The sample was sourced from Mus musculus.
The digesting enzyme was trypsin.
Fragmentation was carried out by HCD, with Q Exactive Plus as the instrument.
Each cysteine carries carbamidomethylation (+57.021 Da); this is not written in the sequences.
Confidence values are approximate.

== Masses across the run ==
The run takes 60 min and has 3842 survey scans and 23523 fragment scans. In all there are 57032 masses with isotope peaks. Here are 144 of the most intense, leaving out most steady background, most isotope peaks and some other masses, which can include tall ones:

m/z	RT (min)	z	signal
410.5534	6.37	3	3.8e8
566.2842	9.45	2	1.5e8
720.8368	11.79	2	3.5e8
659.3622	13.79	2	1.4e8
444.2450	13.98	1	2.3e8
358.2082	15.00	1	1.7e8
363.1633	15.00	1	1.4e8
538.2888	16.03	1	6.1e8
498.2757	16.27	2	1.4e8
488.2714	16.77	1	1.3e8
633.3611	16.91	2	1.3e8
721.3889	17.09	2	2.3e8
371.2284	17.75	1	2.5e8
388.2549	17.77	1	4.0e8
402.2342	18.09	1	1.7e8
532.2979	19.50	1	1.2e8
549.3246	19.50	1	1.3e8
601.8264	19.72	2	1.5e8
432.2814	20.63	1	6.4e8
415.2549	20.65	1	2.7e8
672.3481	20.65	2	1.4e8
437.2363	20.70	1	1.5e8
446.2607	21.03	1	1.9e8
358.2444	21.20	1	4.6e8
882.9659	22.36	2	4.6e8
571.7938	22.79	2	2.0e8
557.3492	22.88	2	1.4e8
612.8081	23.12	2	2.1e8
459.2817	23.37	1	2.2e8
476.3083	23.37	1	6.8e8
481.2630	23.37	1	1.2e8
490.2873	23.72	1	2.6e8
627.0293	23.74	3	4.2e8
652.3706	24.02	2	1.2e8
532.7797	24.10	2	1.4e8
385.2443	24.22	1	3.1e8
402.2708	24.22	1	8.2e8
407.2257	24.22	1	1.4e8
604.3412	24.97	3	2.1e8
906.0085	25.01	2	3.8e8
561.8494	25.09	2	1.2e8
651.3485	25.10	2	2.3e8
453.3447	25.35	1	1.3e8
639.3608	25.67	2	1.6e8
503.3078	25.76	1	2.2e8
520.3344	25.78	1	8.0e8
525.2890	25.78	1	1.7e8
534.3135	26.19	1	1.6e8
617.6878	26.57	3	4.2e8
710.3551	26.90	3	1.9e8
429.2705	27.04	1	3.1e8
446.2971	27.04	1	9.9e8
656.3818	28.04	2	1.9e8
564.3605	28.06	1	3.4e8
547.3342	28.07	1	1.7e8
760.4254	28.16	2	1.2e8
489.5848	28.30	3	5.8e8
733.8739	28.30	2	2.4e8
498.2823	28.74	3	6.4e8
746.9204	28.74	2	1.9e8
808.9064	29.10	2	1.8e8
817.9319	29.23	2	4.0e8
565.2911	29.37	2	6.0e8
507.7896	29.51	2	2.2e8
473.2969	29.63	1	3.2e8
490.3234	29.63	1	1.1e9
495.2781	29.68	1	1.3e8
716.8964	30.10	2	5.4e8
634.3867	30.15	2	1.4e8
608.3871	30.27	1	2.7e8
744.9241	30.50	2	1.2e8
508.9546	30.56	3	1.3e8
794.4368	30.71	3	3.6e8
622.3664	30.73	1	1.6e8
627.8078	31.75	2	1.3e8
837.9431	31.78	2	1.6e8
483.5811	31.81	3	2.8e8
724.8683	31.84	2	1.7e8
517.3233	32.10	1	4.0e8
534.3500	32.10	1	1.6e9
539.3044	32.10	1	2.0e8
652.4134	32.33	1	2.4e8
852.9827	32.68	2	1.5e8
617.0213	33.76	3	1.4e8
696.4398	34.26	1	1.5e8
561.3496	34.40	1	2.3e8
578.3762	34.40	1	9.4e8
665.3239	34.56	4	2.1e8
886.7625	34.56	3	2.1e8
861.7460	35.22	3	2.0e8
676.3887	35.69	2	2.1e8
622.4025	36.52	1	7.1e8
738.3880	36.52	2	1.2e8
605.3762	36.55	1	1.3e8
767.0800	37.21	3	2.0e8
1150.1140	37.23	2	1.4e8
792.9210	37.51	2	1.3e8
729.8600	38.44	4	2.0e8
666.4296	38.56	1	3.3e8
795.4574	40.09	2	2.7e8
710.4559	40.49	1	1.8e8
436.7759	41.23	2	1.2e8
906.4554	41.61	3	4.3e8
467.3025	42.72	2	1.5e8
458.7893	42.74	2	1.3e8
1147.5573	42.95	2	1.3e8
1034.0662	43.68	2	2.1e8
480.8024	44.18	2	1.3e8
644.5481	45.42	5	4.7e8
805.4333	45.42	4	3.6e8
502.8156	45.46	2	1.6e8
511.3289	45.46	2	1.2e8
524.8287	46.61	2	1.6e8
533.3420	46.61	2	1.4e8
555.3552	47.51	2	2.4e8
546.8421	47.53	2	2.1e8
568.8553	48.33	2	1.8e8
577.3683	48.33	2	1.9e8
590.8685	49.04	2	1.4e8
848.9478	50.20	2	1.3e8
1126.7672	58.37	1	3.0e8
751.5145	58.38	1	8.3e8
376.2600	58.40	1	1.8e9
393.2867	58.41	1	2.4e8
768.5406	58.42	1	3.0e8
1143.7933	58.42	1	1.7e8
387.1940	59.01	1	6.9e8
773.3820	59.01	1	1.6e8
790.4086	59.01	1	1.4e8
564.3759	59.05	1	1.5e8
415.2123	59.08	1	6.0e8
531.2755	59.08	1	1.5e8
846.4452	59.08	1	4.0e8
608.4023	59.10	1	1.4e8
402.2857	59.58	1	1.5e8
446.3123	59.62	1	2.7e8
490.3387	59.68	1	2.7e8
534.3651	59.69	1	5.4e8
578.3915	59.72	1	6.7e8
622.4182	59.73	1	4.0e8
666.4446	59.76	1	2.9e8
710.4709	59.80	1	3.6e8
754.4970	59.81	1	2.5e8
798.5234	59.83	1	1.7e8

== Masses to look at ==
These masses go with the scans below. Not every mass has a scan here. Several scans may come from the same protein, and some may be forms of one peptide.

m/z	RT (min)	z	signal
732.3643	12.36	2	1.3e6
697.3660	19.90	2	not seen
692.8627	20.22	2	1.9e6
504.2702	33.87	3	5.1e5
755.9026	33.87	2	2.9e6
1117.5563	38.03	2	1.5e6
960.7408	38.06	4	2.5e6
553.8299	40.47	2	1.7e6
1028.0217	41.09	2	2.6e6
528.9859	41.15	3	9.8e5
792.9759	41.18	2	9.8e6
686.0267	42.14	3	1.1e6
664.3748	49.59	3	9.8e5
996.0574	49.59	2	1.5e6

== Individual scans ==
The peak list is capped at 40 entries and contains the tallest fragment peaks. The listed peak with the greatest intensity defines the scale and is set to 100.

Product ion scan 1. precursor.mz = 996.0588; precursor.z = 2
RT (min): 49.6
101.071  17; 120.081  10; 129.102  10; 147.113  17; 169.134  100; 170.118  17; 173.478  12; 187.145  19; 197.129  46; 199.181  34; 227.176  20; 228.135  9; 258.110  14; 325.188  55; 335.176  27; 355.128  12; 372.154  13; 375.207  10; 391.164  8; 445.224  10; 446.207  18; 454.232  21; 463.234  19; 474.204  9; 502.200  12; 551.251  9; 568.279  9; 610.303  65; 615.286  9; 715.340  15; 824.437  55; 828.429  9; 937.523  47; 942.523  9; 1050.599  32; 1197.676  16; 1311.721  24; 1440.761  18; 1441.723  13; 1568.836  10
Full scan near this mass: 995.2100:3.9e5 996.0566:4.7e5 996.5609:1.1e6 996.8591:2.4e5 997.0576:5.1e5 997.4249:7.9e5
Peptide candidates:
1. LLPVQENFLLK[hydroxyisobutyryl]FQGMK (90%)
Peak annotations: 101.07 imm. Q, 120.08 imm. F, 129.10 y(1)-H2O, 147.11 y(1), 169.13 PV-CO internal, 197.13 PV internal, 199.18 a(2), 227.18 b(2), 228.14 VQ internal, 258.11 QE internal, 325.19 PVQ internal, 335.18 y(3), 372.15 QEN internal, 375.21 NFL internal, 391.16 ENF internal, 445.22 y(4)-H2O, 446.21 y(4)-NH3, 454.23 PVQE internal, 463.23 y(4), 568.28 PVQEN internal, 610.30 y(5), 715.34 PVQENF internal, 824.44 y(6), 937.52 y(7), 1050.60 y(8), 1197.68 y(9), 1311.72 y(10), 1440.76 y(11), 1568.84 y(12)

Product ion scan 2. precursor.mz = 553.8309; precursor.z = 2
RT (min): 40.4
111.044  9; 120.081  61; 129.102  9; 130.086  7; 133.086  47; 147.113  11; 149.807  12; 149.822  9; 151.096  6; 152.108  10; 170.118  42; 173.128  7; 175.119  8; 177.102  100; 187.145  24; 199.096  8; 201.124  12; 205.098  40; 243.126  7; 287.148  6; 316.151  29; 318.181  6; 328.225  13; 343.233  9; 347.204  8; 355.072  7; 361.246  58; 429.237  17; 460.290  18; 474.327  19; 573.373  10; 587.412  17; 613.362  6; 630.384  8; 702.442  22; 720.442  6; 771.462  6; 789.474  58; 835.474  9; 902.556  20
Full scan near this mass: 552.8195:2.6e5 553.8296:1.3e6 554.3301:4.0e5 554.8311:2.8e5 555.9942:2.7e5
Peptide candidates:
1. GFLSDLLK[hydroxyisobutyryl]K (90%)
Peak annotations: 120.08 imm. F, 129.10 y(1)-H2O, 130.09 y(1)-NH3, 147.11 y(1), 173.13 LS-CO internal, 177.10 a(2), 201.12 LS internal, 205.10 b(2), 316.15 LSD internal, 318.18 b(3), 328.23 LK[hydroxyisobutyryl] internal, 343.23 y(2)-H2O, 361.25 y(2), 429.24 LSDL internal, 474.33 y(3), 587.41 y(4), 702.44 y(5), 771.46 y(6)-H2O, 789.47 y(6), 902.56 y(7)

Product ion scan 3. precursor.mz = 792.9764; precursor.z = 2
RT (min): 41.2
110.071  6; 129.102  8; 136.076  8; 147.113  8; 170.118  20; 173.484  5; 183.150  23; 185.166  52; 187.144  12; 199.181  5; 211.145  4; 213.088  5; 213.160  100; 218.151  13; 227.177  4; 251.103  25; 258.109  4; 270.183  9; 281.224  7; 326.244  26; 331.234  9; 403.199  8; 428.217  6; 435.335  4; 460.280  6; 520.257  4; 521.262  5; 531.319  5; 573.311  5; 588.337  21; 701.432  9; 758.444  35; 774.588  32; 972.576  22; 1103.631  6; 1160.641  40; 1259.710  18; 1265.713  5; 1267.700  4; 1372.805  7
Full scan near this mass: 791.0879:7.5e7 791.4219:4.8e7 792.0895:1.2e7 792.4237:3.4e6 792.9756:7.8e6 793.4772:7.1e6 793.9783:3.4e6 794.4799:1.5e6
Peptide candidates:
1. VLIVGMK[hydroxyisobutyryl]GLGAEIAK (90%)
Peak annotations: 129.10 y(1)-H2O, 147.11 y(1), 185.17 a(2), 199.18 LI-CO internal, 213.16 b(2), 218.15 y(2), 227.18 LI internal, 258.11 GAE internal, 270.18 IVG internal, 326.24 b(3), 331.23 y(3), 460.28 y(4), 531.32 y(5), 588.34 y(6), 701.43 y(7), 758.44 y(8), 972.58 y(9), 1103.63 y(10), 1160.64 y(11), 1259.71 y(12), 1372.81 y(13)

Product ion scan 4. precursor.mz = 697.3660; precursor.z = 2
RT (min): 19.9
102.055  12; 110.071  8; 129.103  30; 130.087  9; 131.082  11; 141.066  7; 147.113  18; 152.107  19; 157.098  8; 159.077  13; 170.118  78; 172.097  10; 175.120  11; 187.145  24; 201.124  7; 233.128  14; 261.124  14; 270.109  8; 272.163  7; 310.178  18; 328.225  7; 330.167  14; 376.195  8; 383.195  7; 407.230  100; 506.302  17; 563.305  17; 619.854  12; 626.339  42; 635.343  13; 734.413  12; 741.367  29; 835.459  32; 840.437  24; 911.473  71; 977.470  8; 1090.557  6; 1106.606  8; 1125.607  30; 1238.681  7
Peptide candidates:
1. ASEGK[hydroxyisobutyryl]TVEVPYK (90%)
Peak annotations: 102.06 imm. E, 129.10 y(1)-H2O, 130.09 y(1)-NH3, 131.08 a(2), 141.07 b(2)-H2O, 147.11 y(1), 159.08 b(2), 270.11 b(3)-H2O, 310.18 y(2), 330.17 TVE internal, 407.23 y(3), 506.30 y(4), 635.34 y(5), 734.41 y(6), 835.46 y(7), 1106.61 y(9)

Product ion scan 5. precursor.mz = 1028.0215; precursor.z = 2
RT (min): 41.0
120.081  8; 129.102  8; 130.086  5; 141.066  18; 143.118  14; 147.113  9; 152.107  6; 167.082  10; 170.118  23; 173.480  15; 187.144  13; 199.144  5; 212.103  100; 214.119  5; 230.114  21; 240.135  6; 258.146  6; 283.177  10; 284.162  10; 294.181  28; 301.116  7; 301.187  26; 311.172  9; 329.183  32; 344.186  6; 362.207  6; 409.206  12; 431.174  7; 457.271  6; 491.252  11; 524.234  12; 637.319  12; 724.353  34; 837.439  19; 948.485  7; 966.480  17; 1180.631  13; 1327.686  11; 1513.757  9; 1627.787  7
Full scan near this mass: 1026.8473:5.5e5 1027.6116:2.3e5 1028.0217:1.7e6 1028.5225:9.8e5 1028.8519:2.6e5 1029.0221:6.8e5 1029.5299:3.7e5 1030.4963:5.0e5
Peptide candidates:
1. GTAVVNGEFK[hydroxyisobutyryl]ELSLDDFK (90%)
Peak annotations: 120.08 imm. F, 129.10 y(1)-H2O, 130.09 y(1)-NH3, 141.07 b(2)-H2O, 147.11 y(1), 199.14 VV internal, 212.10 b(3)-H2O, 214.12 VN internal, 230.11 b(3), 294.18 y(2), 301.12 NGE internal, 301.19 a(4), 311.17 b(4)-H2O, 329.18 b(4), 362.21 FK[hydroxyisobutyryl] internal, 409.21 y(3), 491.25 EFK[hydroxyisobutyryl] internal, 524.23 y(4), 637.32 y(5), 724.35 y(6), 837.44 y(7), 948.49 y(8)-H2O, 966.48 y(8), 1180.63 y(9), 1327.69 y(10), 1513.76 y(12), 1627.79 y(13)

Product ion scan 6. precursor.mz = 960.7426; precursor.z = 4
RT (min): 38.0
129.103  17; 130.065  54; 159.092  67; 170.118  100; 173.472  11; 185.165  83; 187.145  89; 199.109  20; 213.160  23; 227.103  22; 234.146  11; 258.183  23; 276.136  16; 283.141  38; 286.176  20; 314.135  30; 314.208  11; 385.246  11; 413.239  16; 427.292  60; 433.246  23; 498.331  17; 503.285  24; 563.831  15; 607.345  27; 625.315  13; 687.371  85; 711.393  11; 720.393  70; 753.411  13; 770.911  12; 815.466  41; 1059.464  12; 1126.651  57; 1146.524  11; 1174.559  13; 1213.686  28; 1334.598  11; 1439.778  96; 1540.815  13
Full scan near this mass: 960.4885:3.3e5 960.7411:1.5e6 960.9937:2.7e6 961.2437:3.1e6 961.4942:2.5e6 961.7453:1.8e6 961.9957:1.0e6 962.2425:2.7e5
Peptide candidates:
1. LVK[hydroxyisobutyryl]AFQFVETHGEVCPANWTPESPTIKPSPTASK (40%)
Peak annotations: 129.10 y(1)-H2O, 159.09 imm. W, 185.17 a(2), 199.11 TP internal, 213.16 b(2), 227.10 PE internal, 234.15 y(2), 258.18 K[hydroxyisobutyryl]A-CO internal, 276.14 FQ internal, 283.14 PAN internal, 286.18 K[hydroxyisobutyryl]A internal, 314.14 PES internal, 314.21 VK[hydroxyisobutyryl] internal, 385.25 VK[hydroxyisobutyryl]A internal, 427.29 b(3), 433.25 K[hydroxyisobutyryl]AF internal, 498.33 b(4), 503.29 y(5), 563.83 y(11)^2, 607.35 y(12)^2, 687.37 y(7), 711.39 y(14)-H2O^2, 720.39 y(14)^2, 770.91 y(15)^2, 815.47 y(8), 1126.65 y(11), 1213.69 y(12), 1439.78 y(14), 1540.82 y(15)

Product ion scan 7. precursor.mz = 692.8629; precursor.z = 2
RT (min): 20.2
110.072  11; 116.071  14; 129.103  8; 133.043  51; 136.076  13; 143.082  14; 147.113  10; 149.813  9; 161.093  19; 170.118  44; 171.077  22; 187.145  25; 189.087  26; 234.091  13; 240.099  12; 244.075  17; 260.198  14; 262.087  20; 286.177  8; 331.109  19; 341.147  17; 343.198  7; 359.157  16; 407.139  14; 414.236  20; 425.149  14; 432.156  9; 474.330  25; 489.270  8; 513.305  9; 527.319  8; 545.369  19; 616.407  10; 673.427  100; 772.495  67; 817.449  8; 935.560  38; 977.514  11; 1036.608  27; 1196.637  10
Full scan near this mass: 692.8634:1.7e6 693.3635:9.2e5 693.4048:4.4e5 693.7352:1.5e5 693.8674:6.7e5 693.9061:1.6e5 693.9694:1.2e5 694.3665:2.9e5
Peptide candidates:
1. STCTYVGAAK[hydroxyisobutyryl]LK (90%)
Peak annotations: 129.10 y(1)-H2O, 133.04 imm. C(cam), 136.08 imm. Y, 143.08 AA internal, 147.11 y(1), 161.09 a(2), 171.08 b(2)-H2O, 189.09 b(2), 234.09 TC-CO internal, 244.08 TC-H2O internal, 260.20 y(2), 262.09 TC internal, 286.18 AK[hydroxyisobutyryl] internal, 331.11 b(3)-H2O, 407.14 CTY-H2O internal, 414.24 GAAK[hydroxyisobutyryl] internal, 425.15 CTY internal, 432.16 b(4)-H2O, 474.33 y(3), 545.37 y(4), 616.41 y(5), 673.43 y(6), 772.50 y(7), 935.56 y(8), 1036.61 y(9), 1196.64 y(10)

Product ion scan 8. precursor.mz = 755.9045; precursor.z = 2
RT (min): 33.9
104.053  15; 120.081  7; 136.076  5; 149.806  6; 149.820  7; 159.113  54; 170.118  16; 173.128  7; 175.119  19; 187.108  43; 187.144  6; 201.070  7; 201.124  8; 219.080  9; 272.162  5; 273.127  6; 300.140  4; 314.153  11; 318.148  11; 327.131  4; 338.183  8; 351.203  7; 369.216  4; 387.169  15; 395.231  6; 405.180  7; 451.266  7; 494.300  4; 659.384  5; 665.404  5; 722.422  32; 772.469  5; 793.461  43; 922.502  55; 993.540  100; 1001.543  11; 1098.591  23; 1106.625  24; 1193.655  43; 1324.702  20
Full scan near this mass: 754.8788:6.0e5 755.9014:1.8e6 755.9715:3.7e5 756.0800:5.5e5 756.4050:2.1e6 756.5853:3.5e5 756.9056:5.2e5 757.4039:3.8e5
Peptide candidates:
1. SVMSLAEAGK[hydroxyisobutyryl]LYR (90%)
Peak annotations: 104.05 imm. M, 136.08 imm. Y, 159.11 a(2), 173.13 SL-CO internal, 175.12 y(1), 187.11 b(2), 201.07 MS-H2O internal, 201.12 SL internal, 219.08 MS internal, 272.16 GK[hydroxyisobutyryl] internal, 300.14 b(3)-H2O, 318.15 b(3), 338.18 y(2), 387.17 b(4)-H2O, 405.18 b(4), 451.27 y(3), 665.40 y(4), 722.42 y(5), 793.46 y(6), 922.50 y(7), 993.54 y(8), 1106.63 y(9), 1193.66 y(10), 1324.70 y(11)

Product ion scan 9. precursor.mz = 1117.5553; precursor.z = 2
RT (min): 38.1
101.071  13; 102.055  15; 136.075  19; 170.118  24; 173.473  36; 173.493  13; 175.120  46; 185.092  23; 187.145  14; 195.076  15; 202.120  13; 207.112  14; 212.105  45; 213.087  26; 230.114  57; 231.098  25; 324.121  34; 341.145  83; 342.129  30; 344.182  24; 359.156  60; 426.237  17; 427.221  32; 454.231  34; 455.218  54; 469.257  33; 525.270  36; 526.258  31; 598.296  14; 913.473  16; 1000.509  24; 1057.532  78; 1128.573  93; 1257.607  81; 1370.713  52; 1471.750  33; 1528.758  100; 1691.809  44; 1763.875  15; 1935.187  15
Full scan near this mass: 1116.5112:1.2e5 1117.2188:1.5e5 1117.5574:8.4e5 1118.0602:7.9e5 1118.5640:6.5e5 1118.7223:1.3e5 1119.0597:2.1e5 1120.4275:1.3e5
Peptide candidates:
1. QTEIAYGTLEAGSTK[hydroxyisobutyryl]EFFR (90%)
Peak annotations: 101.07 a(1), 102.06 imm. E, 136.08 imm. Y, 175.12 y(1), 202.12 a(2), 212.11 b(2)-H2O, 213.09 b(2)-NH3, 230.11 b(2), 231.10 TE internal, 341.15 b(3)-H2O, 342.13 b(3)-NH3, 344.18 K[hydroxyisobutyryl]E internal, 359.16 b(3), 454.23 b(4)-H2O, 455.22 b(4)-NH3, 469.26 y(3), 525.27 b(5)-H2O, 526.26 b(5)-NH3, 598.30 y(4), 913.47 y(6), 1000.51 y(7), 1057.53 y(8), 1128.57 y(9), 1257.61 y(10), 1370.71 y(11), 1471.75 y(12), 1528.76 y(13), 1691.81 y(14)

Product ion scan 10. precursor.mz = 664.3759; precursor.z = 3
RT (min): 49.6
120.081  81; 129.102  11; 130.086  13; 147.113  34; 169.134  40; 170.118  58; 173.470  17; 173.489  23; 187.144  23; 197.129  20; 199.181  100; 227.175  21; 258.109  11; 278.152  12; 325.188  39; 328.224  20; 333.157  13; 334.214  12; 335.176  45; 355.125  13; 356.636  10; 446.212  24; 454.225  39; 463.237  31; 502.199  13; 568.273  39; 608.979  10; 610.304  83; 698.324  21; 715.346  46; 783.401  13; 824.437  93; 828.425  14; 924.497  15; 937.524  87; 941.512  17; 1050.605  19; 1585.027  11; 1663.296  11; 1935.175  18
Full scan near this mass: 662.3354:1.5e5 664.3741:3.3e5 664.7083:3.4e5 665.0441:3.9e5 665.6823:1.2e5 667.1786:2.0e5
Same neutral mass as scan 1, in a different charge state and at about the same time. Recurring here: scan 1's b(2), y(1), y(3), y(4), y(5), y(6), y(7) and y(8).
Peptide candidates:
1. LLPVQENFLLK[hydroxyisobutyryl]FQGMK (90%)
Peak annotations: 120.08 imm. F, 129.10 y(1)-H2O, 130.09 y(1)-NH3, 147.11 y(1), 169.13 PV-CO internal, 197.13 PV internal, 199.18 a(2), 227.18 b(2), 258.11 QE internal, 278.15 y(2), 325.19 PVQ internal, 328.22 LK[hydroxyisobutyryl] internal, 333.16 FQG internal, 335.18 y(3), 446.21 y(4)-NH3, 463.24 y(4), 568.27 PVQEN internal, 610.30 y(5), 715.35 PVQENF internal, 824.44 y(6), 924.50 b(8)-NH3, 937.52 y(7), 941.51 b(8), 1050.61 y(8)

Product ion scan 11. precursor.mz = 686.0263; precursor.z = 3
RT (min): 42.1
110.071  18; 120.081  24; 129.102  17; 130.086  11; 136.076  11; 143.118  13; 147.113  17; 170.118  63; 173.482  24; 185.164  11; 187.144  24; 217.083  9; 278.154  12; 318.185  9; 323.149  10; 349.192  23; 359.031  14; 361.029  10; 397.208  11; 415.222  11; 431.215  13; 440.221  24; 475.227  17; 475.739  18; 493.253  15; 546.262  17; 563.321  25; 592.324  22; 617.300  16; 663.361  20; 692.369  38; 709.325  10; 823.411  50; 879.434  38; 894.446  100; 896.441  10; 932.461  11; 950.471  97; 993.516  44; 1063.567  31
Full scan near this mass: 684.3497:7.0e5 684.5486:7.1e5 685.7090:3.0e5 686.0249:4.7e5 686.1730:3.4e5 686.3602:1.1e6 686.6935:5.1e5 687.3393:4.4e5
Peptide candidates:
1. GLGHQVATDALVAMEK[hydroxyisobutyryl]AMK (90%)
Peak annotations: 110.07 imm. H, 129.10 y(1)-H2O, 130.09 y(1)-NH3, 143.12 a(2), 147.11 y(1), 217.08 TD internal, 278.15 y(2), 323.15 GHQ internal, 349.19 y(3), 397.21 EK[hydroxyisobutyryl]A-H2O internal, 415.22 EK[hydroxyisobutyryl]A internal, 431.22 b(9)-H2O^2, 440.22 b(9)^2, 475.23 MEK[hydroxyisobutyryl] internal, 475.74 b(10)^2, 493.25 b(5), 546.26 AMEK[hydroxyisobutyryl] internal, 563.32 y(4), 592.32 b(6), 663.36 b(7), 692.37 y(5), 823.41 y(6), 879.43 b(9), 894.45 y(7), 932.46 b(10)-H2O, 950.47 b(10), 993.52 y(8), 1063.57 b(11)

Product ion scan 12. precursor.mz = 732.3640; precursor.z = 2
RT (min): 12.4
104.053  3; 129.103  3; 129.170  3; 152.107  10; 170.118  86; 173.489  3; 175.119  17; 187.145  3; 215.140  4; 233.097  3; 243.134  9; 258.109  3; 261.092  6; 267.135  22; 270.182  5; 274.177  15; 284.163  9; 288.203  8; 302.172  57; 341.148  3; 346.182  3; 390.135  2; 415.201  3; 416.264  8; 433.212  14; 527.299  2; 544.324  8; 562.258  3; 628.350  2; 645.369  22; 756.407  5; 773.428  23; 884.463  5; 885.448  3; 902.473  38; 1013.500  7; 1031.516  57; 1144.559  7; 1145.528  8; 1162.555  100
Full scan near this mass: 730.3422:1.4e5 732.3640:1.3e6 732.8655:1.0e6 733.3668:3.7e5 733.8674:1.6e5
Peptide candidates:
1. SK[hydroxyisobutyryl]MEEQTQQIR (90%)
Peak annotations: 104.05 imm. M, 175.12 y(1), 233.10 ME-CO internal, 258.11 EQ internal, 261.09 ME internal, 274.18 a(2), 284.16 b(2)-H2O, 288.20 y(2), 302.17 b(2), 346.18 K[hydroxyisobutyryl]M internal, 390.14 MEE internal, 415.20 b(3)-H2O, 416.26 y(3), 433.21 b(3), 527.30 y(4)-NH3, 544.32 y(4), 562.26 b(4), 645.37 y(5), 756.41 y(6)-NH3, 773.43 y(6), 884.46 y(7)-H2O, 885.45 y(7)-NH3, 902.47 y(7), 1013.50 y(8)-H2O, 1031.52 y(8), 1145.53 y(9)-NH3, 1162.56 y(9)

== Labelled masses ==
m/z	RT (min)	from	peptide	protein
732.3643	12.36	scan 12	SK[hydroxyisobutyryl]MEEQTQQIR	Apoe
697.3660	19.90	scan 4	ASEGK[hydroxyisobutyryl]TVEVPYK	Gmpr
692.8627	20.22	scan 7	STCTYVGAAK[hydroxyisobutyryl]LK	Gmpr (or a close relative)
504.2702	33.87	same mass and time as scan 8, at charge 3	SVMSLAEAGK[hydroxyisobutyryl]LYR	Calb2
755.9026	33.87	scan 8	SVMSLAEAGK[hydroxyisobutyryl]LYR	Calb2
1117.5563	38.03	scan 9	QTEIAYGTLEAGSTK[hydroxyisobutyryl]EFFR	Gria1
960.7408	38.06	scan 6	LVK[hydroxyisobutyryl]AFQFVETHGEVCPANWTPESPTIKPSPTASK (only a guess)	Prdx3, if the peptide is right
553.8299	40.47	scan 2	GFLSDLLK[hydroxyisobutyryl]K	Calb2
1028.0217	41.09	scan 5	GTAVVNGEFK[hydroxyisobutyryl]ELSLDDFK	Prdx3
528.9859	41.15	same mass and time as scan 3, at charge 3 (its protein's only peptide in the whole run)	VLIVGMK[hydroxyisobutyryl]GLGAEIAK	Sae1 (rests on one peptide)
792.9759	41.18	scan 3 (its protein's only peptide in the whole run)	VLIVGMK[hydroxyisobutyryl]GLGAEIAK	Sae1 (rests on one peptide)
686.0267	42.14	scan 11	GLGHQVATDALVAMEK[hydroxyisobutyryl]AMK	Rtcb
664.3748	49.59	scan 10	LLPVQENFLLK[hydroxyisobutyryl]FQGMK	Calb2
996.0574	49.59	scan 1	LLPVQENFLLK[hydroxyisobutyryl]FQGMK	Calb2

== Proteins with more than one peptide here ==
- Scans 1, 2, 8 and 10: 3 peptides of Calretinin (Calb2, Q08331). These scans cover residues 134-142, 179-194 and 246-258 of its 271 residues.
- Scans 4 and 7: 2 peptides of GMP reductase 1 (Gmpr, Q9DCZ1). These scans cover residues 287-298 and 314-325 of its 345 residues. 1 of the peptides could also come from a close relative.